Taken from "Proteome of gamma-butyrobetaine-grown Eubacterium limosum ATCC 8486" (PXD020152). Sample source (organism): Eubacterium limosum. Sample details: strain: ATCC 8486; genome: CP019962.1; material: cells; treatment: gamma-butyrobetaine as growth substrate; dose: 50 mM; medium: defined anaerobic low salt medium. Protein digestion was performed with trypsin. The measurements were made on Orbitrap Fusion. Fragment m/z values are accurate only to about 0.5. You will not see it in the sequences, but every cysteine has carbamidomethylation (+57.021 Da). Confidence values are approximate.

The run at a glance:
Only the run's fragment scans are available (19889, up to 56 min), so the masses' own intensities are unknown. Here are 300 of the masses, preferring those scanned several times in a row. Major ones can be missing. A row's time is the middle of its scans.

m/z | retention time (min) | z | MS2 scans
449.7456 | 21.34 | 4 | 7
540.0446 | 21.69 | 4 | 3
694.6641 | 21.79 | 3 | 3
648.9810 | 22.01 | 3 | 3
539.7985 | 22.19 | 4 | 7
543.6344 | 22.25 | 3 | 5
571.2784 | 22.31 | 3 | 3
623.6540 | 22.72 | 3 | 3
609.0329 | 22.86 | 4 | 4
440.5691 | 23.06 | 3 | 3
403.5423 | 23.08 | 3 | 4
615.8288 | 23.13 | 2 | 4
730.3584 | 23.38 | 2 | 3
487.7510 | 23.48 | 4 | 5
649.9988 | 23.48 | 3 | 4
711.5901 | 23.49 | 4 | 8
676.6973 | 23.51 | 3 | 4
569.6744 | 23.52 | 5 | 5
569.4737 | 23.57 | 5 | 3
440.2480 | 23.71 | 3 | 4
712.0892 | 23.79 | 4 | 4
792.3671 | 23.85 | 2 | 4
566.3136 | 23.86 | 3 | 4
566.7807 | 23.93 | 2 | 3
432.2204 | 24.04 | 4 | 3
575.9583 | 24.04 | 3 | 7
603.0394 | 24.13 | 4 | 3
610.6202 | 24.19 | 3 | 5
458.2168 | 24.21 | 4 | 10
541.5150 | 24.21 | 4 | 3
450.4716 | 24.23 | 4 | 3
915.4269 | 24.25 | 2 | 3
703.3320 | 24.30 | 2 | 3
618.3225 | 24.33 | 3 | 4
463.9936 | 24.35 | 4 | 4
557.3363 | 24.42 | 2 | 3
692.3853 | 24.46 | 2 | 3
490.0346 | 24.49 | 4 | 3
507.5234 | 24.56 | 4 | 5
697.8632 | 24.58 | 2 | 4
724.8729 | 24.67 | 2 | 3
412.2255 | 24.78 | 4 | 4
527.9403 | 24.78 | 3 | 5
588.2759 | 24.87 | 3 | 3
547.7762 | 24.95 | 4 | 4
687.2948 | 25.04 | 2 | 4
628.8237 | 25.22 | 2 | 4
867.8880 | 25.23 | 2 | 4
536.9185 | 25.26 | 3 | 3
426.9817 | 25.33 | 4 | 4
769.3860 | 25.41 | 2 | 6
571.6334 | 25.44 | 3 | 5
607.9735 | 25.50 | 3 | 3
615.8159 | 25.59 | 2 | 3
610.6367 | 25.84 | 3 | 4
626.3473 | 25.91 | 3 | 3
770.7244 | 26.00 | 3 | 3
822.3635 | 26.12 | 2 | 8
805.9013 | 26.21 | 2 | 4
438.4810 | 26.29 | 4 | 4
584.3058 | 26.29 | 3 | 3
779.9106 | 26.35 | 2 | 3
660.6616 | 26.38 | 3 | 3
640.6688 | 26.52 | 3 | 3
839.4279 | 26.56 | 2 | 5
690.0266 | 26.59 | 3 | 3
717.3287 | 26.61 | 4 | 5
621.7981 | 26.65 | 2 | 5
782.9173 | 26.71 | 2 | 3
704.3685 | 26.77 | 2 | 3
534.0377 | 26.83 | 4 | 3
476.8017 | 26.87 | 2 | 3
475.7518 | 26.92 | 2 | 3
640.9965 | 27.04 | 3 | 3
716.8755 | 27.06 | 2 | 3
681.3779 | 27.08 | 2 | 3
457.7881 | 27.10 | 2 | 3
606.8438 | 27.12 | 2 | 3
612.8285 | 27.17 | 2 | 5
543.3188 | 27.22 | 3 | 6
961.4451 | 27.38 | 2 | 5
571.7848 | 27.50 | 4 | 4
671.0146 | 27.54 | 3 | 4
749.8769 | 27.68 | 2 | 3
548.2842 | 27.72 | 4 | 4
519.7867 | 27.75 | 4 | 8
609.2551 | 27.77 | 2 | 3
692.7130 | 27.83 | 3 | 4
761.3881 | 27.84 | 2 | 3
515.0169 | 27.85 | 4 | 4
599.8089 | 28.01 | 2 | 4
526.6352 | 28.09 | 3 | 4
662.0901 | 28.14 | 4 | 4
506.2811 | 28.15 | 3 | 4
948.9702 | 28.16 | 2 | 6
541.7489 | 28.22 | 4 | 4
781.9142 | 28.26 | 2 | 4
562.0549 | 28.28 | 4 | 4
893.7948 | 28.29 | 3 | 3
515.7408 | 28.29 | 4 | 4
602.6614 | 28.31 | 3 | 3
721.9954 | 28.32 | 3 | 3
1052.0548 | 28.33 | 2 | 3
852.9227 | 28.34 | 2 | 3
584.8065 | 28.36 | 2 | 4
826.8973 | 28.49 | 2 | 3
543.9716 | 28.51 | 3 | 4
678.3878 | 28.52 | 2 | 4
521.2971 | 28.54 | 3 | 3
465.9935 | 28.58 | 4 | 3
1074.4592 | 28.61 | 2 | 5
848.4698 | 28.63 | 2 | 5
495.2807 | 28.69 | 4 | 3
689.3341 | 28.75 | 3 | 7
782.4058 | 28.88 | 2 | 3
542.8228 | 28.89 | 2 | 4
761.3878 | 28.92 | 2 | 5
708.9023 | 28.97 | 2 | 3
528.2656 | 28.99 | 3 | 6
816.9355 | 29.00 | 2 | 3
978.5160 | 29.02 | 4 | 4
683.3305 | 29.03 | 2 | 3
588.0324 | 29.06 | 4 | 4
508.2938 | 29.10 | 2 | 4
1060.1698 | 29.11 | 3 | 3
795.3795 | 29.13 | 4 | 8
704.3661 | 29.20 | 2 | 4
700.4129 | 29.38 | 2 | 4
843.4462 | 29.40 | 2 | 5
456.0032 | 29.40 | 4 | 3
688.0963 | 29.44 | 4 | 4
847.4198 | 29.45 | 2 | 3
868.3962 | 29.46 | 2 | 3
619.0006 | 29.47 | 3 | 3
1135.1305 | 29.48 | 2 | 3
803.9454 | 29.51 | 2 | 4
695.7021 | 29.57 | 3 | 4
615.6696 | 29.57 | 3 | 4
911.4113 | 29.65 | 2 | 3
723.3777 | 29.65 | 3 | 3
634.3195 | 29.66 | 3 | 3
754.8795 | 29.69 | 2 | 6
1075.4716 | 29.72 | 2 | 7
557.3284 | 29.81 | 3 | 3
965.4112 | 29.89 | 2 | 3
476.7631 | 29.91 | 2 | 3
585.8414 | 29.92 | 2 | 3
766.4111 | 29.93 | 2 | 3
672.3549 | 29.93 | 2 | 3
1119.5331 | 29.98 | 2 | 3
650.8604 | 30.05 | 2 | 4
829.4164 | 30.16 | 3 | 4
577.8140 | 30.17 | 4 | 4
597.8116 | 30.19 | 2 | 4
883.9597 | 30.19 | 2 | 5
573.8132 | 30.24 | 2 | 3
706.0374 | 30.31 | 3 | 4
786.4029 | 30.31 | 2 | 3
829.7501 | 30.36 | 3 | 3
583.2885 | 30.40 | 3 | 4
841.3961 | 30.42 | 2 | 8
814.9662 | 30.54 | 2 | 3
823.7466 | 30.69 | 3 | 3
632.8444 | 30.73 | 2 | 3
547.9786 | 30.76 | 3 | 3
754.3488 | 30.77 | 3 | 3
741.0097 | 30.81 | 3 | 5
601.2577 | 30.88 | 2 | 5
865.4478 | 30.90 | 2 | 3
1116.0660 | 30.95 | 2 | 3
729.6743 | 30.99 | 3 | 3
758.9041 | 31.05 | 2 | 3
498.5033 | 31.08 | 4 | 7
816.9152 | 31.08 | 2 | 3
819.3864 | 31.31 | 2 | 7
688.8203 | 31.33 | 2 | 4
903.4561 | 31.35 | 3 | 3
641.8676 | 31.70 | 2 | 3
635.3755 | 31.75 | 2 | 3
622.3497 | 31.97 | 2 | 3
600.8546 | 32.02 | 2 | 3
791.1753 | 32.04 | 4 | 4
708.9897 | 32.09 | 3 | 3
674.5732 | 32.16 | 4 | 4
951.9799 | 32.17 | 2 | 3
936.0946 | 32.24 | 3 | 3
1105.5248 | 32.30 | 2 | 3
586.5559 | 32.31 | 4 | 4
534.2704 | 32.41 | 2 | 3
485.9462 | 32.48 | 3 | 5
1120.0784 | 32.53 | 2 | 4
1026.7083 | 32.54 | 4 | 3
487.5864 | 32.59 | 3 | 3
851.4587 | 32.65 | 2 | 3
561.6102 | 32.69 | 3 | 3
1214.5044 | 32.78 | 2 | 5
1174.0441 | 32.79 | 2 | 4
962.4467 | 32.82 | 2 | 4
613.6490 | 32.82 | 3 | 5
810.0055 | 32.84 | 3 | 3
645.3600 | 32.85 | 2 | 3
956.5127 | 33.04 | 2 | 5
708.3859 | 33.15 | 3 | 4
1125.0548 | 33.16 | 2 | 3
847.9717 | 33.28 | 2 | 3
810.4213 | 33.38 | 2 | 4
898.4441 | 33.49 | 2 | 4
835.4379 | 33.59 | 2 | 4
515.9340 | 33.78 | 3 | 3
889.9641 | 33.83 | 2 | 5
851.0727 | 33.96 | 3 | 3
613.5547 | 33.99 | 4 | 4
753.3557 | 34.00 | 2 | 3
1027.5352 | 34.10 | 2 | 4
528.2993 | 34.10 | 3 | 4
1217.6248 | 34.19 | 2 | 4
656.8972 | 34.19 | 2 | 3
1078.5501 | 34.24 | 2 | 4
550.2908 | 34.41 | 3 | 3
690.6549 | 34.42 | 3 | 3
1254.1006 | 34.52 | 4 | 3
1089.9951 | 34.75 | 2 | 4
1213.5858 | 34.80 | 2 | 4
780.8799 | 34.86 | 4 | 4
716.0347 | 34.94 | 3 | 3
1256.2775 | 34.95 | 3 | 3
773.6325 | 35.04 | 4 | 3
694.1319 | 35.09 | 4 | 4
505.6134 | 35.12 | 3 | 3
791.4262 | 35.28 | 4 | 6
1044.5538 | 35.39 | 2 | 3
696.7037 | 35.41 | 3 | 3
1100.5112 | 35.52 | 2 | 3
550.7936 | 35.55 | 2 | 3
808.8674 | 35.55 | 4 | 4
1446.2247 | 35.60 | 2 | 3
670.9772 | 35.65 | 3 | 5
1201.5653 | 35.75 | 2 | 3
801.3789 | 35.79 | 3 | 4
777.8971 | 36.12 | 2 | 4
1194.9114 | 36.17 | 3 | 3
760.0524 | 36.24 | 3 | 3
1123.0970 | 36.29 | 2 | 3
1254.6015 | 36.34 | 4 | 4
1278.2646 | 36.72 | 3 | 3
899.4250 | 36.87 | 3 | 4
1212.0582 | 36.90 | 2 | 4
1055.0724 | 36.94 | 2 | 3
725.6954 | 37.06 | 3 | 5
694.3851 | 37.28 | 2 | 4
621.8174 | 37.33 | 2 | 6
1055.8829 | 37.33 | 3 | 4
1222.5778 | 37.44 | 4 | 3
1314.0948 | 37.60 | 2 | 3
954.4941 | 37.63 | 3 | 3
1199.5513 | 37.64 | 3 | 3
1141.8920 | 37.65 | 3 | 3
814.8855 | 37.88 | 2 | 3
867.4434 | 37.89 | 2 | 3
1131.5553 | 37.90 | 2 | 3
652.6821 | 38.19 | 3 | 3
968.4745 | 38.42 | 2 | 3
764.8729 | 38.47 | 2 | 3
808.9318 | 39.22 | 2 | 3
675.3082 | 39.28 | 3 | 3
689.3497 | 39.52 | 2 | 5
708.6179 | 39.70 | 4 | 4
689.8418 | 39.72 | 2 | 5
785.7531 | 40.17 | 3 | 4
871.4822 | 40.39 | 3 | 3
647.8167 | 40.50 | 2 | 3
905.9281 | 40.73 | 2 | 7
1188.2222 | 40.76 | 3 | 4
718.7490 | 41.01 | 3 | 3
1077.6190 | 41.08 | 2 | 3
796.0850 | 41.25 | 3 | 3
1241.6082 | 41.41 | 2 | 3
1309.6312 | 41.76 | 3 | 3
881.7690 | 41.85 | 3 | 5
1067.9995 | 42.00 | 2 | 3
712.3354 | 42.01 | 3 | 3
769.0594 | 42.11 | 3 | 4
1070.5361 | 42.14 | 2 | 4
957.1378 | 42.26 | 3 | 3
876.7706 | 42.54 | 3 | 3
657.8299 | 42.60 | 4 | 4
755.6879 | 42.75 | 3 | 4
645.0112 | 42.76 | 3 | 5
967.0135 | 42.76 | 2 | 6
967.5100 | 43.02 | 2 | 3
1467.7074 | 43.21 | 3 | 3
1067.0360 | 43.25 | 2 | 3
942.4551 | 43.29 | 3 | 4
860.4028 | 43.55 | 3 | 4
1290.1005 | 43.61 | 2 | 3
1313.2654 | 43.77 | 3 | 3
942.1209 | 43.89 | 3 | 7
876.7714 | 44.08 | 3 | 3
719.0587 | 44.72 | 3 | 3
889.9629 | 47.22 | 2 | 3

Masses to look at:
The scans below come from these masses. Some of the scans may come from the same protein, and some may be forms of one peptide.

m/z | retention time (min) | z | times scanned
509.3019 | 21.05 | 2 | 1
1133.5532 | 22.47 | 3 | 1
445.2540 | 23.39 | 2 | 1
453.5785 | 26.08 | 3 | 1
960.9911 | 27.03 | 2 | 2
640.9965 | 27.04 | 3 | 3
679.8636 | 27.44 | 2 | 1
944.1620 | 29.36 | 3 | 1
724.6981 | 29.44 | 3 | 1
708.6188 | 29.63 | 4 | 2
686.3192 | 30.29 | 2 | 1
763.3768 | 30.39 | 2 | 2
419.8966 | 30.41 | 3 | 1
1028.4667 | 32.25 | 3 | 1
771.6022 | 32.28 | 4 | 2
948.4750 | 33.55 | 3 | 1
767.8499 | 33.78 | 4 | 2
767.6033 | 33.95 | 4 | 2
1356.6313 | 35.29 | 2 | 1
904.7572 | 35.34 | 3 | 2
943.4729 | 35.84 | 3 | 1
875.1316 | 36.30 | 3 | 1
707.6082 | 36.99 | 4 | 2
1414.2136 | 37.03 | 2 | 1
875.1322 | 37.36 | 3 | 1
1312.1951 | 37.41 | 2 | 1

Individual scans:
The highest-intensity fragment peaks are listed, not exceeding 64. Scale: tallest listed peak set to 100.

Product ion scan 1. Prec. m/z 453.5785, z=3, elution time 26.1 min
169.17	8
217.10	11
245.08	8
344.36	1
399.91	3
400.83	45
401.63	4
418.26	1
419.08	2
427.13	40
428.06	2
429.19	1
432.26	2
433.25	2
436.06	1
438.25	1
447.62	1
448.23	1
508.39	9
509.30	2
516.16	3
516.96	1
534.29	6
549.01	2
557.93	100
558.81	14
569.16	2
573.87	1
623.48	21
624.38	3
Assignment: IMVTLLHEM(+15.99)QK (likely)
Source protein: Acetyl-CoA acetyltransferase (B2M23_01195, A0AAC9QRC8), if the peptide is right
Explained peaks:
* 217.10 = a2
* 245.08 = b2
* 400.83 = y6^2
* 508.39 = y8^2
* 557.93 = y9^2
* 623.48 = y10^2

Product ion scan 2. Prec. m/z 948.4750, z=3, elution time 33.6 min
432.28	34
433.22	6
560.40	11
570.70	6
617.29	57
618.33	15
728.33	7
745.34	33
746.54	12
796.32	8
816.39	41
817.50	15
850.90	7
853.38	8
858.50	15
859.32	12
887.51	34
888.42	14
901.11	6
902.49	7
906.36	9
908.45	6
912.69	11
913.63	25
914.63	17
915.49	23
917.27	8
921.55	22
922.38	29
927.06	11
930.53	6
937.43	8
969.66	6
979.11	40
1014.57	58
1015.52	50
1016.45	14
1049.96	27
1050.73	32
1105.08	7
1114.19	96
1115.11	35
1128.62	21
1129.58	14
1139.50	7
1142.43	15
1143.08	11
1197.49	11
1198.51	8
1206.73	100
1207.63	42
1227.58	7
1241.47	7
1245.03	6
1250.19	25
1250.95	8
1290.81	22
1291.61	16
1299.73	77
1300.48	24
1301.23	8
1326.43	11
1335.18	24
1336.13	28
Assignment: AGVKPEDVDEVLM(+15.99)GCVLQAAQGQSVAR (near certain)
Source protein: Acetyl-CoA acetyltransferase (B2M23_01195, A0AAC9QRC8)
Explained peaks:
* 432.28 = y4
* 433.22 = y4 iso1
* 560.40 = y5
* 617.29 = y6
* 618.33 = y6 iso1
* 728.33 = y7-NH3
* 745.34 = y7
* 746.54 = y7 iso1
* 796.32 = b8 or y15^2
* 816.39 = y8
* 817.50 = y8 iso1
* 853.38 = y16^2
* 858.50 = b16^2
* 887.51 = y9
* 888.42 = y9 iso1
* 902.49 = y17^2
* 979.11 = b18^2
* 1014.57 = b19^2
* 1015.52 = y10
* 1016.45 = y10 iso1
* 1049.96 = b20^2
* 1105.08 = b21-H2O^2
* 1114.19 = b21^2
* 1128.62 = y11
* 1129.58 = y11 iso1
* 1139.50 = b11
* 1142.43 = b22^2
* 1206.73 = b23^2
* 1227.58 = y12
* 1250.19 = b24^2
* 1290.81 = b25-H2O^2
* 1299.73 = b25^2
* 1335.18 = b26^2

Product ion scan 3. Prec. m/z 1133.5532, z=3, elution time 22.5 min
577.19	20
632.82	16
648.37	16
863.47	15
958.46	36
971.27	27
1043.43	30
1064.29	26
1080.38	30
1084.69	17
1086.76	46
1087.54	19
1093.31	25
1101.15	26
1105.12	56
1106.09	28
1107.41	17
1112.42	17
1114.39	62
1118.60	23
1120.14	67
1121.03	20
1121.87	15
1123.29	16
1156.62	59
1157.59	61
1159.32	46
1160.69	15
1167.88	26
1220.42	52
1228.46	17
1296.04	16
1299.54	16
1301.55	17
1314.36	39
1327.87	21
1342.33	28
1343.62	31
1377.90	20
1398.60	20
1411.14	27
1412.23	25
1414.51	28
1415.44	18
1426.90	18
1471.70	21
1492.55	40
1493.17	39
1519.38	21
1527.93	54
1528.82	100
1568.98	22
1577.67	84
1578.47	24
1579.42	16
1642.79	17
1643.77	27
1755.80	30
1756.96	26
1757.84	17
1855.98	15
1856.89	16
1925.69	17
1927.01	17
Assignment: CINLAAAMIQAGEADIIVAGGMESM(+15.99)SGAAYAVPK via the M+2 peak (toss-up) / CINLAAAMIQAGEADIIVAGGM(+15.99)ESMSGAAYAVPK via the M+2 peak (long shot)
The doubt is over which residue is modified.
Source protein: Acetyl-CoA acetyltransferase (B2M23_01195, A0AAC9QRC8)
Explained peaks under the best match:
* 577.19 = y5
* 648.37 = y6
* 863.47 = y9
* 958.46 = b9
* 1157.59 = b11
* 1220.42 = y25^2
* 1342.33 = y27^2
* 1343.62 = b13
* 1377.90 = y28^2
* 1411.14 = b29^2
* 1414.51 = y14 or b14
* 1471.70 = y15
* 1492.55 = b30^2
* 1527.93 = b31^2
* 1577.67 = b32^2
* 1642.79 = b16
* 1755.80 = b17
* 1756.96 = b17 iso1

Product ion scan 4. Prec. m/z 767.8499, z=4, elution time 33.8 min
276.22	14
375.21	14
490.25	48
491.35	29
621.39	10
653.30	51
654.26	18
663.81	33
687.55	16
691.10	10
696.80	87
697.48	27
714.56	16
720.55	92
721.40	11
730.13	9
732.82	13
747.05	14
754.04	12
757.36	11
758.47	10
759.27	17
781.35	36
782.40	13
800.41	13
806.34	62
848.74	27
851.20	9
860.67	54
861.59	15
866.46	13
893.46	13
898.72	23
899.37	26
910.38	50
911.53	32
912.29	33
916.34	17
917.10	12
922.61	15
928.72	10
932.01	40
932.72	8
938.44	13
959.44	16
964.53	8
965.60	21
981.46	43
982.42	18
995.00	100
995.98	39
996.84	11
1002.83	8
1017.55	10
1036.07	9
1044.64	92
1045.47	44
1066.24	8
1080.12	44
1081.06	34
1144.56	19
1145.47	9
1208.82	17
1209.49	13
Assignment: DGLTDAFNHYHMGITAEN(+0.98)VAEQYDVTR (toss-up) / DGLTDAFN(+0.98)HYHMGITAENVAEQYDVTR (long shot)
The doubt is over which residue is modified.
Source protein: Acetyl-CoA acetyltransferase (B2M23_01195, A0AAC9QRC8)
Explained peaks under the best match:
* 276.22 = y2
* 375.21 = y3
* 490.25 = y4
* 653.30 = y5
* 654.26 = y5 iso1
* 663.81 = b18^3
* 696.80 = b19^3
* 720.55 = b20^3
* 781.35 = y6
* 782.40 = y6 iso1
* 806.34 = b22^3 or a8
* 860.67 = b23^3
* 899.37 = y16^2
* 910.38 = y7
* 911.53 = y7 iso1
* 932.01 = b25^3
* 981.46 = y8
* 982.42 = y8 iso1
* 995.00 = b18^2
* 1044.64 = b19^2
* 1080.12 = b20^2
* 1144.56 = b21^2
* 1208.82 = b22^2

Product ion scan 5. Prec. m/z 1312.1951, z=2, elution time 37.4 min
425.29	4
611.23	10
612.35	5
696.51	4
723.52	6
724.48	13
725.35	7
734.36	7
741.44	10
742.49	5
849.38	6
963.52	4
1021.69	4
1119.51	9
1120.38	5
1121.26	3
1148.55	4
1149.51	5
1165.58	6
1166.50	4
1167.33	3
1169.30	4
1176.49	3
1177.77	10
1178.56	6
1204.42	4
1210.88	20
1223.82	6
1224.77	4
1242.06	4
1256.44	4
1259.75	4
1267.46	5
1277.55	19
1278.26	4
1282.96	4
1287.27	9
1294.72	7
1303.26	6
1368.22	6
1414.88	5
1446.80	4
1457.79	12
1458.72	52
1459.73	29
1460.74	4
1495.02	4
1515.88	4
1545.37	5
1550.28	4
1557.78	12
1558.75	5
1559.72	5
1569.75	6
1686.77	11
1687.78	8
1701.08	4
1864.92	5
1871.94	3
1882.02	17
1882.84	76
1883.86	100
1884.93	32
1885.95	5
Assignment: QSAVNAGIPVEVPALTLNN(+0.98)LCGSGLK (very likely)
Source protein: Acetyl-CoA acetyltransferase (B2M23_01195, A0AAC9QRC8)
Explained peaks:
* 611.23 = b7-NH3
* 612.35 = b7-NH3 iso1
* 723.52 = b8-H2O
* 724.48 = b8-NH3
* 725.35 = b8-NH3 iso1
* 734.36 = y7
* 741.44 = b8
* 742.49 = b8 iso1
* 849.38 = y8
* 963.52 = y9
* 1119.51 = y22^2
* 1148.55 = b12-NH3
* 1165.58 = b12
* 1166.50 = b12 iso1
* 1169.30 = y23^2
* 1177.77 = y11
* 1303.26 = precursor-H2O^2
* 1446.80 = b15
* 1458.72 = y14
* 1459.73 = y14 iso1
* 1557.78 = y15
* 1558.75 = y15 iso1
* 1686.77 = y16
* 1687.78 = y16 iso1
* 1864.92 = y18-H2O
* 1871.94 = b19-H2O
* 1882.84 = y18
* 1883.86 = y18 iso1

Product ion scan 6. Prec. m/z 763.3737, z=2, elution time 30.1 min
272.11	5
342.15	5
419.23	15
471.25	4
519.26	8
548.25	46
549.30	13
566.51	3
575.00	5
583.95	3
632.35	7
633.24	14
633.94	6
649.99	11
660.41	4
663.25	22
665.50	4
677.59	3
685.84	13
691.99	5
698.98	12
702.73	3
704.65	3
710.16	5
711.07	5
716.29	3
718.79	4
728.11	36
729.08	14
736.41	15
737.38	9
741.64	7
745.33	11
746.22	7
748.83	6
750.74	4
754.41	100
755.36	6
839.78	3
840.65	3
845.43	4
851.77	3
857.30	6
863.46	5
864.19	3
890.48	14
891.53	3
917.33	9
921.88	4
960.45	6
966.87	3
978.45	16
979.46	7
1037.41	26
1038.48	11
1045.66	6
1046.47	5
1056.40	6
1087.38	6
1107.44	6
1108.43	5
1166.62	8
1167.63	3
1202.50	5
Assignment: EMVEFKVDEFPR (near certain)
Source protein: Acetyl-CoA acetyltransferase (B2M23_01195, A0AAC9QRC8)
Explained peaks:
* 272.11 = y2
* 342.15 = b3-H2O
* 419.23 = y3
* 471.25 = b4-H2O
* 519.26 = y8^2
* 548.25 = y4
* 549.30 = y4 iso1
* 633.24 = y10^2
* 663.25 = y5
* 698.98 = y11^2
* 736.41 = a6
* 745.33 = y6-NH3
* 754.41 = precursor-H2O^2
* 845.43 = b7-H2O
* 863.46 = b7
* 890.48 = y7
* 891.53 = y7 iso1
* 960.45 = b8-H2O
* 978.45 = b8
* 979.46 = b8 iso1
* 1037.41 = y8
* 1038.48 = y8 iso1
* 1107.44 = b9
* 1108.43 = b9 iso1
* 1166.62 = y9
* 1167.63 = y9 iso1

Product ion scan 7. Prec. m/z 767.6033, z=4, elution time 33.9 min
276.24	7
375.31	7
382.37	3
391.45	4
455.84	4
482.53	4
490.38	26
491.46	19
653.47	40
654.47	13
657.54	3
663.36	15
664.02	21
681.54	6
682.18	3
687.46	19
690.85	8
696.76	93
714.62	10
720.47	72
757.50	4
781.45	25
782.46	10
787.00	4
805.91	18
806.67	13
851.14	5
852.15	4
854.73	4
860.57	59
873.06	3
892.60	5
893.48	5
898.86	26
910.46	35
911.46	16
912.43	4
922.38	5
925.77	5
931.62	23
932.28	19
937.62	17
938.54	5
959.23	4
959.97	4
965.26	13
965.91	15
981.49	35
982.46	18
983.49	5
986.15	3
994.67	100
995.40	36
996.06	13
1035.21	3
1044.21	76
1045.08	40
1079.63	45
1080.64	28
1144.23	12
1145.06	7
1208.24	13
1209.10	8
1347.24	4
Assignment: DGLTDAFNHYHMGITAENVAEQYDVTR (near certain)
Source protein: Acetyl-CoA acetyltransferase (B2M23_01195, A0AAC9QRC8)
Explained peaks:
* 276.24 = y2
* 375.31 = y3
* 391.45 = y6^2
* 455.84 = y7^2
* 490.38 = y4
* 653.47 = y5
* 654.47 = y5 iso1
* 663.36 = b18^3
* 696.76 = b19^3
* 720.47 = b7
* 781.45 = y6
* 782.46 = y6 iso1
* 787.00 = b14^2
* 805.91 = b22^3
* 873.06 = b16^2
* 892.60 = y7-H2O
* 893.48 = y7-NH3
* 898.86 = y16^2 or b24^3
* 910.46 = y7
* 911.46 = y7 iso1
* 931.62 = b25^3
* 937.62 = b17^2
* 965.26 = b26^3
* 965.91 = y25^3
* 981.49 = y8
* 982.46 = y8 iso1
* 994.67 = b18^2
* 1035.21 = b19-H2O^2
* 1044.21 = b19^2
* 1079.63 = b20^2
* 1080.64 = y9
* 1144.23 = b21^2
* 1208.24 = b22^2
* 1347.24 = b24^2

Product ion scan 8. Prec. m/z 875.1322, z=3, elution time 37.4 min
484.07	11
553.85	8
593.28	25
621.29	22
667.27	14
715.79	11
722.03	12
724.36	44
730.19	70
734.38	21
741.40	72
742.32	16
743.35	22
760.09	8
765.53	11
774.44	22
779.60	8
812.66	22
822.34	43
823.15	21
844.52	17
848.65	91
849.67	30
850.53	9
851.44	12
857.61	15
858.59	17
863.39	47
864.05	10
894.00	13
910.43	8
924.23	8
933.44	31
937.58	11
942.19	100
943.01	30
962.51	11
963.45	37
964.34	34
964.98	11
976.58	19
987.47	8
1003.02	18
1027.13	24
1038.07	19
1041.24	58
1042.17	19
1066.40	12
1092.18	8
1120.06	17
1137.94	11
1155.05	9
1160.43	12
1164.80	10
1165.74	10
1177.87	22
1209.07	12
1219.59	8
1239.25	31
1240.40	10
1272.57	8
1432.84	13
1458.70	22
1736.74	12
Assignment: QSAVNAGIPVEVPALTLN(+0.98)NLCGSGLK (toss-up) / QSAVNAGIPVEVPALTLNN(+0.98)LCGSGLK (toss-up)
The doubt is over which residue is modified.
Source protein: Acetyl-CoA acetyltransferase (B2M23_01195, A0AAC9QRC8)
Explained peaks under the best match:
* 621.29 = y6
* 667.27 = b14^2
* 724.36 = b15^2 or b8-NH3
* 730.19 = y14^2
* 734.38 = y7
* 741.40 = b8
* 742.32 = b8 iso1
* 765.53 = b16-H2O^2
* 774.44 = b16^2
* 779.60 = y15^2
* 937.58 = b10
* 942.19 = y18^2
* 963.45 = y9
* 1027.13 = y20^2
* 1066.40 = b11
* 1120.06 = y22^2
* 1165.74 = b12
* 1239.25 = b25^2
* 1272.57 = y12-H2O
* 1458.70 = y14

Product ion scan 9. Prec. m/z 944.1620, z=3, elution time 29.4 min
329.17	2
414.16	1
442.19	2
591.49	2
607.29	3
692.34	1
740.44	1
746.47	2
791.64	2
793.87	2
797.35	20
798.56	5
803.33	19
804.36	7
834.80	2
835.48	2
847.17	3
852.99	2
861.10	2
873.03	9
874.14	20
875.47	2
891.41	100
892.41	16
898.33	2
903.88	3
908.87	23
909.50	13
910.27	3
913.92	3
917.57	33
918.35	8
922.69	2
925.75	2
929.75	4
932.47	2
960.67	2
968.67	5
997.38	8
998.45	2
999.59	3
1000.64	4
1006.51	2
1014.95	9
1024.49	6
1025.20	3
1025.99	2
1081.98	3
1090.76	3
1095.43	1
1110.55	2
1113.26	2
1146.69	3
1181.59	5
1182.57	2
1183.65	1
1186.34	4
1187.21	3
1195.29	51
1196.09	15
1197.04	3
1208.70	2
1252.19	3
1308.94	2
Assignment: TLNIPEDKLNVNGGAIALGHPVGASGCR (near certain)
Source protein: Acetyl-CoA acetyltransferase (B2M23_01195, A0AAC9QRC8)
Explained peaks:
* 442.19 = b4
* 607.29 = y6
* 797.35 = y17^2 or y24^3
* 803.33 = y8
* 804.36 = y8 iso1
* 847.17 = y18^2
* 861.10 = b17^2
* 873.03 = y26^3
* 903.88 = y19^2
* 908.87 = b18-H2O^2 or b18-NH3^2
* 917.57 = b18^2
* 960.67 = y20^2
* 997.38 = y10
* 998.45 = y10 iso1
* 1014.95 = b20^2
* 1081.98 = y22^2
* 1146.69 = y23^2
* 1181.59 = y12
* 1182.57 = y12 iso1
* 1195.29 = y24^2

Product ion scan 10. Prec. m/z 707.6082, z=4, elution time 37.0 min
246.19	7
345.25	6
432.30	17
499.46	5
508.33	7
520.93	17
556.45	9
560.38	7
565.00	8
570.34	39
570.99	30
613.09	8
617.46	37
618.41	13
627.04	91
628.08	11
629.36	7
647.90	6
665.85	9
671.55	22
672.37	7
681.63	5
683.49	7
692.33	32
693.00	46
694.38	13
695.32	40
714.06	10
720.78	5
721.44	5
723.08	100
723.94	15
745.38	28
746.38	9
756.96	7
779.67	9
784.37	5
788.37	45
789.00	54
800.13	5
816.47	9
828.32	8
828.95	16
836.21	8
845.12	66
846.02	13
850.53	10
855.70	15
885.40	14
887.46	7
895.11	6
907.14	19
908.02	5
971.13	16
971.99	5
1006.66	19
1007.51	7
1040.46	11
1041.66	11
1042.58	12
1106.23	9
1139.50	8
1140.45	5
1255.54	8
Compared with scan 2, this peptide measures about 16.00 Da lighter. Shared peaks include that scan's b11, y4, y5, y6, y7, y8 and y9. Moved by the same mass, divided by the ion's charge: scan 2's b16^2 to 850.53, b18^2 to 971.13, b19^2 to 1006.66, b21^2 to 1106.23, y16^2 to 845.12.
Assignment: AGVKPEDVDEVLMGCVLQAAQGQSVAR (near certain)
Source protein: Acetyl-CoA acetyltransferase (B2M23_01195, A0AAC9QRC8)
Explained peaks:
* 246.19 = y2
* 345.25 = y3
* 432.30 = y4
* 508.33 = y10^2
* 520.93 = b10^2
* 560.38 = y5
* 565.00 = y11^2
* 570.34 = b11^2
* 617.46 = y6
* 618.41 = y6 iso1
* 627.04 = b12^2
* 683.49 = b13-H2O^2
* 692.33 = b13^2
* 694.38 = y13^2
* 714.06 = y14-H2O^2
* 720.78 = b14^2
* 723.08 = y14^2
* 745.38 = y7
* 746.38 = y7 iso1
* 788.37 = y15^2
* 816.47 = y8
* 845.12 = y16^2
* 850.53 = b16^2
* 887.46 = y9
* 907.14 = b17^2
* 971.13 = b18^2
* 1006.66 = b19^2
* 1040.46 = b10
* 1106.23 = b21^2
* 1139.50 = b11
* 1140.45 = b11 iso1

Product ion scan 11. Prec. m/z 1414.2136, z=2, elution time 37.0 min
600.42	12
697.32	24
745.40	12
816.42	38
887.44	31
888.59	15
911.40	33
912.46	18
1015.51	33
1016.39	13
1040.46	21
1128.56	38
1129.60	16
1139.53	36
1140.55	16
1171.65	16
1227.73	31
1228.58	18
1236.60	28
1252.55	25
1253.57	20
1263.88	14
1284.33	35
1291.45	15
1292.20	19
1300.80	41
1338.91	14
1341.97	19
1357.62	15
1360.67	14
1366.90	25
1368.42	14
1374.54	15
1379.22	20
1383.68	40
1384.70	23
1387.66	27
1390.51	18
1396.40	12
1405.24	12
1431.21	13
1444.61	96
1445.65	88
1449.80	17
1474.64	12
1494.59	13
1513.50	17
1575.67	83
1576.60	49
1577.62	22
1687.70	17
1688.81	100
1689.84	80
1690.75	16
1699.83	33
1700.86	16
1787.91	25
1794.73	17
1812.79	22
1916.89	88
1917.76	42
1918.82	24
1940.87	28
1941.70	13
Same neutral mass as scan 10, in a different charge state and at about the same time. The peaks in common include that scan's b10, b11, y7, y8 and y9.
Assignment: AGVKPEDVDEVLMGCVLQAAQGQSVAR (near certain)
Source protein: Acetyl-CoA acetyltransferase (B2M23_01195, A0AAC9QRC8)
Explained peaks:
* 697.32 = b7
* 745.40 = y7
* 816.42 = y8
* 887.44 = y9
* 888.59 = y9 iso1
* 911.40 = b9
* 912.46 = b9 iso1
* 1015.51 = y10
* 1016.39 = y10 iso1
* 1040.46 = b10
* 1128.56 = y11
* 1129.60 = y11 iso1
* 1139.53 = b11
* 1140.55 = b11 iso1
* 1227.73 = y12
* 1228.58 = y12 iso1
* 1236.60 = y23^2
* 1252.55 = b12
* 1253.57 = b12 iso1
* 1300.80 = y24^2
* 1383.68 = b13
* 1384.70 = b13 iso1
* 1387.66 = y13
* 1405.24 = precursor-H2O^2
* 1444.61 = y14
* 1445.65 = y14 iso1
* 1575.67 = y15
* 1576.60 = y15 iso1
* 1688.81 = y16
* 1689.84 = y16 iso1
* 1699.83 = b16
* 1700.86 = b16 iso1
* 1787.91 = y17
* 1812.79 = b17
* 1916.89 = y18
* 1917.76 = y18 iso1
* 1940.87 = b18
* 1941.70 = b18 iso1

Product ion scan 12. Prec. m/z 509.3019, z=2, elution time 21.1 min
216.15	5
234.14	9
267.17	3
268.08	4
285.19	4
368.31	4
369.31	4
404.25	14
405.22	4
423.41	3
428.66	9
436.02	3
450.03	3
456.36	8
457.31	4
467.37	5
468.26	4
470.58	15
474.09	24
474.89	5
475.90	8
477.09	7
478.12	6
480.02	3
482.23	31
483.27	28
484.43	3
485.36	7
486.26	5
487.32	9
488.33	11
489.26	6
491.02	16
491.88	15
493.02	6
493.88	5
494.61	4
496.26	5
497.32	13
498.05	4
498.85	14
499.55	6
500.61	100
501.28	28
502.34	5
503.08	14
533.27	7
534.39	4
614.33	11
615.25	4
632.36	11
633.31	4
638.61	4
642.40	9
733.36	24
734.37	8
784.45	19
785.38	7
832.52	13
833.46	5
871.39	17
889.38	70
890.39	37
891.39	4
Assignment: KGVTVEGISK (near certain)
Source protein: Acetyl-CoA acetyltransferase (B2M23_01195, A0AAC9QRC8)
Explained peaks:
* 216.15 = y2-H2O
* 234.14 = y2
* 268.08 = b3-NH3
* 285.19 = b3
* 368.31 = b4-H2O
* 369.31 = b4-NH3
* 404.25 = y4
* 405.22 = y4 iso1
* 467.37 = b5-H2O
* 485.36 = b5
* 500.61 = precursor-H2O^2
* 533.27 = y5
* 614.33 = b6
* 632.36 = y6
* 633.31 = y6 iso1
* 733.36 = y7
* 734.37 = y7 iso1
* 784.45 = b8
* 785.38 = b8 iso1
* 832.52 = y8
* 833.46 = y8 iso1
* 871.39 = b9
* 889.38 = y9
* 890.39 = y9 iso1

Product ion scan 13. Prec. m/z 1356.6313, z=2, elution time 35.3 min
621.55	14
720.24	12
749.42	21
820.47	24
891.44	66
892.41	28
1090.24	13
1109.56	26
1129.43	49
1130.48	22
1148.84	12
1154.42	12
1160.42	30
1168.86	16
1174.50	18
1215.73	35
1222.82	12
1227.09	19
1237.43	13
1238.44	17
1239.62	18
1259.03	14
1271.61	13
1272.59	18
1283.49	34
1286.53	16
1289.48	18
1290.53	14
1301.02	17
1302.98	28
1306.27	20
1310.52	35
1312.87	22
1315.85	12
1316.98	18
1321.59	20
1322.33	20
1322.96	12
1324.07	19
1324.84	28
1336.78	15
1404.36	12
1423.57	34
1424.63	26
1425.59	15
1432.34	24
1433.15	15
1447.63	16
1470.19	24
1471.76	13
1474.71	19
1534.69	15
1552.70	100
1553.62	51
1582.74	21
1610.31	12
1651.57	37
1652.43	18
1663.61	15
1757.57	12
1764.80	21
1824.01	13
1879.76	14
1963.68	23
Assignment: AGLTIDDM(+15.99)DLVEANEAFAAQSCAVGK (near certain)
Source protein: Acetyl-CoA acetyltransferase (B2M23_01195, A0AAC9QRC8)
Explained peaks:
* 749.42 = y7
* 820.47 = y8
* 891.44 = y9
* 892.41 = y9 iso1
* 1109.56 = y11
* 1129.43 = y21^2
* 1160.42 = b11
* 1238.44 = y12
* 1271.61 = b12-H2O
* 1289.48 = b12
* 1290.53 = b12 iso1
* 1423.57 = y14
* 1424.63 = y14 iso1
* 1474.71 = b14
* 1534.69 = y15-H2O
* 1552.70 = y15
* 1553.62 = y15 iso1
* 1651.57 = y16
* 1652.43 = y16 iso1
* 1764.80 = y17
* 1879.76 = y18
* 1963.68 = b19

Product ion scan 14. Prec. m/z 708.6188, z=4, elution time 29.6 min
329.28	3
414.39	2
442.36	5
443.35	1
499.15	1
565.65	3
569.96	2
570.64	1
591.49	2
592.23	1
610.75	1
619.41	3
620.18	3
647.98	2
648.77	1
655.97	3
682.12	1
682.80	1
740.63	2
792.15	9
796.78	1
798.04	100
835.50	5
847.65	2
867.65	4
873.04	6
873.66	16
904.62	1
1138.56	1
Assignment: TLNIPEDKLNVN(+0.98)GGAIALGHPVGASGCR (likely)
Source protein: Acetyl-CoA acetyltransferase (B2M23_01195, A0AAC9QRC8), if the peptide is right
Explained peaks:
* 329.28 = b3
* 414.39 = a4
* 442.36 = b4
* 443.35 = b4 iso1
* 565.65 = y18^3
* 591.49 = y12^2
* 619.41 = b11^2
* 798.04 = y17^2
* 847.65 = y18^2

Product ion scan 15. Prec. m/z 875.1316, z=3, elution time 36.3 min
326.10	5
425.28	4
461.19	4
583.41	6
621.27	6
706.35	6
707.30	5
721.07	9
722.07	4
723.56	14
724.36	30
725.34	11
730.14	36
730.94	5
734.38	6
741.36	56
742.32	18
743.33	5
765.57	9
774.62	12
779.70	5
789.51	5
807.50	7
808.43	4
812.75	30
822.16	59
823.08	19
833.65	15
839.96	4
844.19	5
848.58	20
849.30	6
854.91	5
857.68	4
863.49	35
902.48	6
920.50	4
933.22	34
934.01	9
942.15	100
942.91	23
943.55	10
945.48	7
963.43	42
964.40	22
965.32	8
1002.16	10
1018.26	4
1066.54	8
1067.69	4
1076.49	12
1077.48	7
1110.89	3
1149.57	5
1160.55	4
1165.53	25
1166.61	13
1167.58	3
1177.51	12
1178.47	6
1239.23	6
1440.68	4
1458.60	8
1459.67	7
The same neutral mass as scan 5, at another charge. Recurring here: that scan's b8, b12, y7, y8, y9, y11 and y14.
Assignment: QSAVNAGIPVEVPALTLNN(+0.98)LCGSGLK (toss-up) / QSAVNAGIPVEVPALTLN(+0.98)NLCGSGLK (toss-up)
The doubt is over which residue is modified.
Source protein: Acetyl-CoA acetyltransferase (B2M23_01195, A0AAC9QRC8)
Explained peaks under the best match:
* 425.28 = y8^2
* 461.19 = y5
* 621.27 = y6
* 721.07 = y14-H2O^2
* 724.36 = b15^2 or b8-NH3
* 730.14 = y14^2
* 734.38 = y7
* 741.36 = b8
* 742.32 = b8 iso1
* 765.57 = b16-H2O^2
* 774.62 = b16^2
* 822.16 = b17-H2O^2
* 844.19 = y16^2
* 849.30 = y8
* 920.50 = b10-NH3
* 942.15 = y18^2
* 963.43 = y9
* 964.40 = y9 iso1
* 1002.16 = b20^2
* 1066.54 = b11
* 1067.69 = b11 iso1
* 1076.49 = y10
* 1077.48 = y10 iso1
* 1165.53 = b12
* 1166.61 = b12 iso1
* 1177.51 = y11
* 1178.47 = y11 iso1
* 1440.68 = y14-H2O
* 1458.60 = y14
* 1459.67 = y14 iso1

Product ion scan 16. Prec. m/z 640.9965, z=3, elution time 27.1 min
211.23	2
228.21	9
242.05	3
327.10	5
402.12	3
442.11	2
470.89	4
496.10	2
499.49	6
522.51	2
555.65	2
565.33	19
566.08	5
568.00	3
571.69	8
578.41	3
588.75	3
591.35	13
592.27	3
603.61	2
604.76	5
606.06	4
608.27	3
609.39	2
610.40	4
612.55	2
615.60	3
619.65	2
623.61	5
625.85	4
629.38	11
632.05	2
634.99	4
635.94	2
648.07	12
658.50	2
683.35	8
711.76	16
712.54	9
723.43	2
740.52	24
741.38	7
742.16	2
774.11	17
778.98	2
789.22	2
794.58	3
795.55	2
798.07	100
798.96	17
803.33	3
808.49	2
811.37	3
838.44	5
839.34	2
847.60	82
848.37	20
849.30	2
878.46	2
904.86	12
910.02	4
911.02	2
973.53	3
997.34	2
Assignment: LNVN(+0.98)GGAIALGHPVGASGCR (near certain)
Source protein: Acetyl-CoA acetyltransferase (B2M23_01195, A0AAC9QRC8)
Explained peaks:
* 228.21 = b2
* 565.33 = y18^3
* 591.35 = y12^2
* 610.40 = b7-NH3
* 648.07 = y13^2
* 683.35 = y14^2
* 711.76 = y15^2
* 723.43 = b8-NH3
* 740.52 = b8 or y16^2
* 798.07 = y17^2
* 803.33 = y8
* 811.37 = b9
* 847.60 = y18^2
* 904.86 = y19^2

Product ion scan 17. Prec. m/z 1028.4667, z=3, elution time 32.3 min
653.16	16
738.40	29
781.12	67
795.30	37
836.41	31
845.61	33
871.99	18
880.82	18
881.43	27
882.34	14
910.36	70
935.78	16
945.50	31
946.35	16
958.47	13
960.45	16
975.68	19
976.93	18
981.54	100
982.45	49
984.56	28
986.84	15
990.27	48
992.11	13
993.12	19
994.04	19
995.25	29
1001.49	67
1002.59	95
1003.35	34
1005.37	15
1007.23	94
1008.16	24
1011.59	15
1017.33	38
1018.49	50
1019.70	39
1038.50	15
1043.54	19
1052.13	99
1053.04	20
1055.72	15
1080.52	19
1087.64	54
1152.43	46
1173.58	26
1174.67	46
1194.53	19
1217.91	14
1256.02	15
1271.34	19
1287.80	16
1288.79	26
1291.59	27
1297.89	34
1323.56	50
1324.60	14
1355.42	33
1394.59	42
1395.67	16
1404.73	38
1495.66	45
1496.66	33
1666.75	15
Compared with scan 7, this peptide measures about 15.99 Da heavier. Recurring here: that scan's y5, y7, y8 and y9. Moved by the same mass, divided by the ion's charge: that scan's b14^2 to 795.30, b16^2 to 880.82, b17^2 to 945.50, b18^2 to 1002.59, b19^2 to 1052.13.
Assignment: DGLTDAFNHYHM(+15.99)GITAENVAEQYDVTR (near certain)
Source protein: Acetyl-CoA acetyltransferase (B2M23_01195, A0AAC9QRC8)
Explained peaks:
* 653.16 = y5
* 738.40 = b13^2
* 795.30 = b14^2
* 845.61 = b15^2
* 871.99 = b16-H2O^2
* 880.82 = b16^2
* 910.36 = y7
* 945.50 = b17^2
* 975.68 = y17^2
* 981.54 = y8
* 982.45 = y8 iso1
* 990.27 = y26^3
* 1002.59 = b18^2
* 1052.13 = b19^2
* 1080.52 = y9
* 1087.64 = b20^2
* 1152.43 = b21^2
* 1173.58 = y20-H2O^2
* 1194.53 = y10
* 1256.02 = y21^2
* 1291.59 = y22^2
* 1297.89 = b23^2
* 1323.56 = y11
* 1324.60 = y11 iso1
* 1355.42 = b24^2
* 1394.59 = y12
* 1395.67 = y12 iso1
* 1404.73 = b25^2
* 1495.66 = y13
* 1496.66 = y13 iso1

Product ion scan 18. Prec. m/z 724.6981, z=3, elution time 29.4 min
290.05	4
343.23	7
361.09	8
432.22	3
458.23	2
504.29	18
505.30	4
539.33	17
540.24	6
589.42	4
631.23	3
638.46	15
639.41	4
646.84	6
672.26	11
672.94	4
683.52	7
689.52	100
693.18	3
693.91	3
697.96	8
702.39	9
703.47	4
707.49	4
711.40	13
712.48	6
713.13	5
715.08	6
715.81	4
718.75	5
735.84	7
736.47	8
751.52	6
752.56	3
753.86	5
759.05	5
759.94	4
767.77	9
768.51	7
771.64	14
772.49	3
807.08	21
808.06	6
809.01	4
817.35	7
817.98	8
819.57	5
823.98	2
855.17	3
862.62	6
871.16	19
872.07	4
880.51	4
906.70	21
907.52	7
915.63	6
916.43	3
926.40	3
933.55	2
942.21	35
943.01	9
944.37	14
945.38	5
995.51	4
Assignment: CEAAQAAGRFDDEIVPVPVK (near certain)
Source protein: Acetyl-CoA acetyltransferase (B2M23_01195, A0AAC9QRC8)
Explained peaks:
* 290.05 = b2
* 343.23 = y3
* 361.09 = b3
* 432.22 = b4
* 539.33 = y5
* 540.24 = y5 iso1
* 631.23 = b6
* 638.46 = y6
* 639.41 = y6 iso1
* 646.84 = b12^2
* 702.39 = b13-H2O^2 or b7
* 707.49 = y12^2
* 711.40 = b13^2
* 751.52 = y7
* 752.56 = y7 iso1
* 767.77 = b14^2
* 771.64 = y14^2
* 807.08 = y15^2
* 817.35 = b15^2
* 871.16 = y16^2
* 880.51 = y8
* 906.70 = y17^2 or b17-H2O^2
* 942.21 = y18^2
* 995.51 = y9

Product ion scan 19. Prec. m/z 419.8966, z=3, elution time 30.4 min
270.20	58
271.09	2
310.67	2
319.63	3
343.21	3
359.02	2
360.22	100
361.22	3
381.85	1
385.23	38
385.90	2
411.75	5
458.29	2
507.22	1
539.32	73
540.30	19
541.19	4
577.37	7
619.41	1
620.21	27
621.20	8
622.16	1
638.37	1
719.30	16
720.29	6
Relative to scan 18, the neutral mass is about 914.40 Da lighter. Recurring here: scan 18's y3, y5 and y6. Shifted by that mass, divided by the ion's charge: scan 18's b15^2 to 360.22 (b6^2 here).
Assignment: FDDEIVPVPVK (very likely)
Source protein: Acetyl-CoA acetyltransferase (B2M23_01195, A0AAC9QRC8)
Explained peaks:
* 270.20 = y5^2
* 319.63 = y6^2
* 343.21 = y3
* 360.22 = b6^2
* 539.32 = y5
* 540.30 = y5 iso1
* 620.21 = b5
* 621.20 = b5 iso1
* 638.37 = y6
* 719.30 = b6
* 720.29 = b6 iso1

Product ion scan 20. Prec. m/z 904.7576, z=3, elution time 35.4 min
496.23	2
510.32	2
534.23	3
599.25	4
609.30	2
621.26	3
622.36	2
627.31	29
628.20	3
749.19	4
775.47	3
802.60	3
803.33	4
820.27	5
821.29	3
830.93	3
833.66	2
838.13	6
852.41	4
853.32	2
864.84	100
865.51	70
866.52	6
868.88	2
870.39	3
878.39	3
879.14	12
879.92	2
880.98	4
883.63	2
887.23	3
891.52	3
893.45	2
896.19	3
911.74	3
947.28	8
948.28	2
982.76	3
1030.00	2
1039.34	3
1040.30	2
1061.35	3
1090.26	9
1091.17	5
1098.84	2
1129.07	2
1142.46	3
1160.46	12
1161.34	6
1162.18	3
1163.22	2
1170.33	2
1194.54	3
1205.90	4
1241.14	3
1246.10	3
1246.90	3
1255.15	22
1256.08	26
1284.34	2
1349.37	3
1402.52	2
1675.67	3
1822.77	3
Same neutral mass as scan 13, at another charge and at about the same time. The peaks in common include that scan's b11, y7, y8 and y9.
Assignment: AGLTIDDM(+15.99)DLVEANEAFAAQSCAVGK (very likely)
Source protein: Acetyl-CoA acetyltransferase (B2M23_01195, A0AAC9QRC8)
Explained peaks:
* 534.23 = y5
* 621.26 = y6
* 749.19 = y7
* 803.33 = y8-NH3
* 820.27 = y8
* 821.29 = y8 iso1
* 891.52 = y9
* 1061.35 = b10
* 1090.26 = b21^2
* 1142.46 = b11-H2O
* 1160.46 = b11
* 1161.34 = b11 iso1
* 1246.10 = b24-H2O^2
* 1255.15 = b24^2

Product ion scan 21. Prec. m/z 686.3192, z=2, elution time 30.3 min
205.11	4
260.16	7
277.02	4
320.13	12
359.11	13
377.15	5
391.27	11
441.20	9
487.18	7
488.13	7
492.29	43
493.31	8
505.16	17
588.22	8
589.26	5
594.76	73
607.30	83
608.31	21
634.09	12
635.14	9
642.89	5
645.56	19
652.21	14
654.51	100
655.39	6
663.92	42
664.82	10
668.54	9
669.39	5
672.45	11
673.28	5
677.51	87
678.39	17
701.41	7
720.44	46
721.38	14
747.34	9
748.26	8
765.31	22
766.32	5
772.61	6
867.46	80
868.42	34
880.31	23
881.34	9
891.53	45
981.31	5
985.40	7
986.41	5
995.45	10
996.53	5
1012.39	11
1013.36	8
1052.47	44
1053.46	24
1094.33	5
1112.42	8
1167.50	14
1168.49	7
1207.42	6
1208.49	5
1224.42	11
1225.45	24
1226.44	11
Assignment: M(+15.99)GDGQFIDTMIK (near certain)
Source protein: Acetyl-CoA acetyltransferase (B2M23_01195, A0AAC9QRC8)
Explained peaks:
* 205.11 = b2
* 260.16 = y2
* 320.13 = b3
* 359.11 = b4-H2O
* 377.15 = b4
* 391.27 = y3
* 487.18 = b5-H2O
* 488.13 = b5-NH3
* 492.29 = y4
* 493.31 = y4 iso1
* 505.16 = b5
* 607.30 = y5
* 608.31 = y5 iso1
* 652.21 = b6
* 677.51 = precursor-H2O^2
* 720.44 = y6
* 721.38 = y6 iso1
* 747.34 = b7-H2O
* 765.31 = b7
* 766.32 = b7 iso1
* 867.46 = y7
* 868.42 = y7 iso1
* 880.31 = b8
* 881.34 = b8 iso1
* 981.31 = b9
* 995.45 = y8
* 996.53 = y8 iso1
* 1052.47 = y9
* 1053.46 = y9 iso1
* 1094.33 = b10-H2O
* 1112.42 = b10
* 1167.50 = y10
* 1168.49 = y10 iso1
* 1225.45 = b11
* 1226.44 = b11 iso1

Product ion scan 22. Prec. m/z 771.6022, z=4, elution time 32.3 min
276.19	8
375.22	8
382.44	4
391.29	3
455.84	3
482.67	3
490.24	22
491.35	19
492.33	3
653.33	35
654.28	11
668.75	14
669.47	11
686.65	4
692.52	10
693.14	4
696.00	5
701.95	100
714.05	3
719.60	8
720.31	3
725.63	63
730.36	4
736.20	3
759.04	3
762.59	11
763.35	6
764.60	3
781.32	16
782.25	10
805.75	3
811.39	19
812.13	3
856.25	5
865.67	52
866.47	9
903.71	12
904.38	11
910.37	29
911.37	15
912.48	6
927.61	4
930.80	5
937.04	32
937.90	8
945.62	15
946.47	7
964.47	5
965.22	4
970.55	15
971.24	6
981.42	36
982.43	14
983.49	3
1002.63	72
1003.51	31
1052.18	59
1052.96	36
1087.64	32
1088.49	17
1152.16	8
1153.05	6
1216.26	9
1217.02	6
The same neutral mass as scan 17, at another charge and at about the same time. The peaks in common include that scan's b17^2, b18^2, b19^2, b20^2, b21^2, y5, y7 and y8.
Assignment: DGLTDAFNHYHM(+15.99)GITAENVAEQYDVTR (near certain)
Source protein: Acetyl-CoA acetyltransferase (B2M23_01195, A0AAC9QRC8)
Explained peaks:
* 276.19 = y2
* 375.22 = y3
* 391.29 = y6^2
* 455.84 = y7^2
* 490.24 = y4
* 653.33 = y5
* 654.28 = y5 iso1
* 668.75 = b18^3
* 701.95 = b19^3
* 720.31 = b7
* 725.63 = b20^3
* 781.32 = y6
* 782.25 = y6 iso1
* 811.39 = b22^3
* 865.67 = b23^3
* 903.71 = b24^3
* 910.37 = y7
* 911.37 = y7 iso1
* 937.04 = b25^3 or b17-NH3^2
* 945.62 = b17^2
* 970.55 = b26^3
* 981.42 = y8
* 982.43 = y8 iso1
* 1002.63 = b18^2
* 1052.18 = b19^2
* 1087.64 = b20^2
* 1152.16 = b21^2
* 1216.26 = b22^2

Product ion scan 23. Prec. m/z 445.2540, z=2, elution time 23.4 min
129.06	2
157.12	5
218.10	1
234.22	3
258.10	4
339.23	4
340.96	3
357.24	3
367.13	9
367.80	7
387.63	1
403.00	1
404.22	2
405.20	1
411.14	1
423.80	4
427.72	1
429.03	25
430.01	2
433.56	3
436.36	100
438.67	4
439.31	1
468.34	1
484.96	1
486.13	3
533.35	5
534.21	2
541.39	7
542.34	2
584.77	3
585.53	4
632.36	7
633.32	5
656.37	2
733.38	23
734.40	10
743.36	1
Relative to scan 12, the neutral mass is about 128.10 Da lighter. The peaks in common include that scan's y2, y4, y5, y6 and y7. Shifted by that mass: that scan's b3 to 157.12 (b2 here), b5 to 357.24 (b4 here), b6 to 486.13 (b5 here), b8 to 656.37 (b7 here), b9 to 743.36 (b8 here).
Assignment: GVTVEGISK (near certain)
Source protein: Acetyl-CoA acetyltransferase (B2M23_01195, A0AAC9QRC8)
Explained peaks:
* 157.12 = b2
* 234.22 = y2
* 258.10 = b3
* 339.23 = b4-H2O
* 357.24 = b4
* 367.13 = y7^2
* 404.22 = y4
* 436.36 = precursor-H2O^2
* 486.13 = b5
* 533.35 = y5
* 534.21 = y5 iso1
* 632.36 = y6
* 656.37 = b7
* 733.38 = y7
* 734.40 = y7 iso1
* 743.36 = b8

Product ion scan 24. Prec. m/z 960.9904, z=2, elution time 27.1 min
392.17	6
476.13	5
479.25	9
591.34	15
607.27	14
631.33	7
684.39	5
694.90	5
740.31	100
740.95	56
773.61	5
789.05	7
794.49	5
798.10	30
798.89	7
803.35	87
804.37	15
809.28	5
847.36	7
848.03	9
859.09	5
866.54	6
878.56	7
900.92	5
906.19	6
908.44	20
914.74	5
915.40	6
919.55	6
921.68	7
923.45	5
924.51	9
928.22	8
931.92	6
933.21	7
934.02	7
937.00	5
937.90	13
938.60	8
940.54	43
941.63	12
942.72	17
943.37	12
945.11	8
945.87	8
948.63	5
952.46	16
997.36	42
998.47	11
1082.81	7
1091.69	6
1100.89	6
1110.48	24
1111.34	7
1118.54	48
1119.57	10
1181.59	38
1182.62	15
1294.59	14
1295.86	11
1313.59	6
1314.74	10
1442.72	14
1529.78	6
The same neutral mass as scan 16, in a different charge state and at about the same time. The peaks in common include scan 16's y8, y12^2, y17^2 and y18^2.
Assignment: LNVN(+0.98)GGAIALGHPVGASGCR (toss-up)
Source protein: Acetyl-CoA acetyltransferase (B2M23_01195, A0AAC9QRC8), if the peptide is right
Explained peaks:
* 392.17 = y3
* 479.25 = y4
* 591.34 = y12^2
* 607.27 = y6
* 740.31 = b8
* 794.49 = b9-NH3
* 798.10 = y17^2
* 803.35 = y8
* 804.37 = y8 iso1
* 847.36 = y18^2
* 923.45 = y9-NH3
* 924.51 = b10
* 940.54 = y9
* 941.63 = y9 iso1
* 997.36 = y10
* 998.47 = y10 iso1
* 1110.48 = y11
* 1111.34 = y11 iso1
* 1118.54 = b12
* 1119.57 = b12 iso1
* 1181.59 = y12
* 1182.62 = y12 iso1
* 1294.59 = y13
* 1314.74 = b14
* 1442.72 = b16
* 1529.78 = b17

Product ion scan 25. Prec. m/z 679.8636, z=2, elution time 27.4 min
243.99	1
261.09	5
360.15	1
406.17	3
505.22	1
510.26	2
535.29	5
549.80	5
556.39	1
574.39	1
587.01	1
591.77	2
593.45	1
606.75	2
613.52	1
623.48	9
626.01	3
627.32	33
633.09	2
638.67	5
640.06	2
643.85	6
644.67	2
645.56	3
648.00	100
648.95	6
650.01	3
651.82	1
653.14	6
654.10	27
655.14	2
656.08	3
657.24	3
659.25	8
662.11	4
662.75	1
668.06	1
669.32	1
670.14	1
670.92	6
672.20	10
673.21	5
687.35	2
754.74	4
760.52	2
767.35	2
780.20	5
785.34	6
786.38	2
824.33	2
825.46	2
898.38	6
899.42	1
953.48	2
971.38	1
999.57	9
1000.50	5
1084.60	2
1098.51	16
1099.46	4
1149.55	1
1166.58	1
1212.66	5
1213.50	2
Assignment: IM(+15.99)VTLLHEMQK (near certain)
Source protein: Acetyl-CoA acetyltransferase (B2M23_01195, A0AAC9QRC8)
Explained peaks:
* 261.09 = b2
* 406.17 = y3
* 535.29 = y4
* 549.80 = y9^2
* 623.48 = y10^2
* 654.10 = y5-H2O
* 655.14 = y5-H2O iso1
* 670.92 = precursor-H2O^2
* 672.20 = y5
* 673.21 = y5 iso1
* 687.35 = b6
* 767.35 = y6-H2O
* 785.34 = y6
* 786.38 = y6 iso1
* 824.33 = b7
* 898.38 = y7
* 899.42 = y7 iso1
* 999.57 = y8
* 1000.50 = y8 iso1
* 1084.60 = b9
* 1098.51 = y9
* 1099.46 = y9 iso1
* 1212.66 = b10
* 1213.50 = b10 iso1

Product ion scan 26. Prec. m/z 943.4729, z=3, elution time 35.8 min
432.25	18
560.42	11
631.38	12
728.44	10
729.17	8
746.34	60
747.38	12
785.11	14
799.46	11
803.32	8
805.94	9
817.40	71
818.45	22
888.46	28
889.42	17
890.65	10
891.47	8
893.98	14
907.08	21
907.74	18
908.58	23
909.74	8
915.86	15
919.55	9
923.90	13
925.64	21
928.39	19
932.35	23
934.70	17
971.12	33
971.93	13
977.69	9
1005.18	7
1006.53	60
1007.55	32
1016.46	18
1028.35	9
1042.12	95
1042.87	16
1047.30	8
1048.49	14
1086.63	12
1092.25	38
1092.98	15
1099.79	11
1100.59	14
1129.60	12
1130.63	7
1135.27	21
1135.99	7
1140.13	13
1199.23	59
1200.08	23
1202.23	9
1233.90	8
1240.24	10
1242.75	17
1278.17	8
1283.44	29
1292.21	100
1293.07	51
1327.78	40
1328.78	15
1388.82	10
Relative to scan 10, the neutral mass is about 0.99 Da heavier. Shared peaks include that scan's b17^2, b18^2, b19^2, y4 and y5.
Assignment: AGVKPEDVDEVLMGCVLQAAQ(+0.98)GQSVAR (likely) / AGVKPEDVDEVLMGCVLQAAQGQ(+0.98)SVAR (long shot)
The doubt is over which residue is modified.
Source protein: Acetyl-CoA acetyltransferase (B2M23_01195, A0AAC9QRC8)
Explained peaks under the best match:
* 432.25 = y4
* 560.42 = y5
* 746.34 = y7
* 747.38 = y7 iso1
* 817.40 = y8
* 818.45 = y8 iso1
* 888.46 = y9
* 889.42 = y9 iso1
* 907.08 = b17^2
* 971.12 = b18^2
* 1006.53 = b19^2
* 1016.46 = y10
* 1042.12 = b20^2
* 1129.60 = y11
* 1130.63 = y11 iso1
* 1135.27 = b22^2
* 1199.23 = b23^2
* 1242.75 = b24^2
* 1292.21 = b25^2
* 1327.78 = b26^2
* 1388.82 = y13

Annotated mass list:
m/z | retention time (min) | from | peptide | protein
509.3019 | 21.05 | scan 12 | KGVTVEGISK | Acetyl-CoA acetyltransferase (A0AAC9QRC8)
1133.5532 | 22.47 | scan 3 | CINLAAAMIQAGEADIIVAGGMESM(+15.99)SGAAYAVPK via the M+2 peak (site uncertain) | Acetyl-CoA acetyltransferase (A0AAC9QRC8)
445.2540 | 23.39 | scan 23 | GVTVEGISK | Acetyl-CoA acetyltransferase (A0AAC9QRC8)
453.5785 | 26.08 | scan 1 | IMVTLLHEM(+15.99)QK (uncertain) | Acetyl-CoA acetyltransferase (A0AAC9QRC8), if the peptide is right
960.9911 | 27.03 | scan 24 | LNVN(+0.98)GGAIALGHPVGASGCR (uncertain) | Acetyl-CoA acetyltransferase (A0AAC9QRC8), if the peptide is right
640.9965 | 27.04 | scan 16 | LNVN(+0.98)GGAIALGHPVGASGCR | Acetyl-CoA acetyltransferase (A0AAC9QRC8)
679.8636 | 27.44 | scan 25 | IM(+15.99)VTLLHEMQK | Acetyl-CoA acetyltransferase (A0AAC9QRC8)
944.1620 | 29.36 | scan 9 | TLNIPEDKLNVNGGAIALGHPVGASGCR | Acetyl-CoA acetyltransferase (A0AAC9QRC8)
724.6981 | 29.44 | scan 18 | CEAAQAAGRFDDEIVPVPVK | Acetyl-CoA acetyltransferase (A0AAC9QRC8)
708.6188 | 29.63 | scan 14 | TLNIPEDKLNVN(+0.98)GGAIALGHPVGASGCR (uncertain) | Acetyl-CoA acetyltransferase (A0AAC9QRC8), if the peptide is right
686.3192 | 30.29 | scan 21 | M(+15.99)GDGQFIDTMIK | Acetyl-CoA acetyltransferase (A0AAC9QRC8)
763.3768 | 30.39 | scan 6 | EMVEFKVDEFPR | Acetyl-CoA acetyltransferase (A0AAC9QRC8)
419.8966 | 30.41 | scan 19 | FDDEIVPVPVK | Acetyl-CoA acetyltransferase (A0AAC9QRC8)
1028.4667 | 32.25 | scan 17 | DGLTDAFNHYHM(+15.99)GITAENVAEQYDVTR | Acetyl-CoA acetyltransferase (A0AAC9QRC8)
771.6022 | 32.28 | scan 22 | DGLTDAFNHYHM(+15.99)GITAENVAEQYDVTR | Acetyl-CoA acetyltransferase (A0AAC9QRC8)
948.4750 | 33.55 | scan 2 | AGVKPEDVDEVLM(+15.99)GCVLQAAQGQSVAR | Acetyl-CoA acetyltransferase (A0AAC9QRC8)
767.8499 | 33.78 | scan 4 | DGLTDAFNHYHMGITAEN(+0.98)VAEQYDVTR (site uncertain) | Acetyl-CoA acetyltransferase (A0AAC9QRC8)
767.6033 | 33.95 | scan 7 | DGLTDAFNHYHMGITAENVAEQYDVTR | Acetyl-CoA acetyltransferase (A0AAC9QRC8)
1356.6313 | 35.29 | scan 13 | AGLTIDDM(+15.99)DLVEANEAFAAQSCAVGK | Acetyl-CoA acetyltransferase (A0AAC9QRC8)
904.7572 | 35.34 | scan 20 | AGLTIDDM(+15.99)DLVEANEAFAAQSCAVGK | Acetyl-CoA acetyltransferase (A0AAC9QRC8)
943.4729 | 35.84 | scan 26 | AGVKPEDVDEVLMGCVLQAAQ(+0.98)GQSVAR (site uncertain) | Acetyl-CoA acetyltransferase (A0AAC9QRC8)
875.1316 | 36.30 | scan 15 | QSAVNAGIPVEVPALTLNN(+0.98)LCGSGLK (site uncertain) | Acetyl-CoA acetyltransferase (A0AAC9QRC8)
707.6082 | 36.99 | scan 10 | AGVKPEDVDEVLMGCVLQAAQGQSVAR | Acetyl-CoA acetyltransferase (A0AAC9QRC8)
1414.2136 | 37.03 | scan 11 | AGVKPEDVDEVLMGCVLQAAQGQSVAR | Acetyl-CoA acetyltransferase (A0AAC9QRC8)
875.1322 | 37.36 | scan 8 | QSAVNAGIPVEVPALTLN(+0.98)NLCGSGLK (site uncertain) | Acetyl-CoA acetyltransferase (A0AAC9QRC8)
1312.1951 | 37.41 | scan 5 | QSAVNAGIPVEVPALTLNN(+0.98)LCGSGLK | Acetyl-CoA acetyltransferase (A0AAC9QRC8)

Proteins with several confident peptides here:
- Scans 2, 3, 4, 5, 6, 7, 8, 9, 10, 11, 12, 13, 15, 16, 17, 18, 19, 20, 21, 22, 23, 25 and 26: 14 peptides of Acetyl-CoA acetyltransferase (B2M23_01195, A0AAC9QRC8). These scans cover residues 42-128, 135-173, 187-206, 210-231 and 304-368 of its 393 residues. Scans 1, 14 and 24 may belong here too.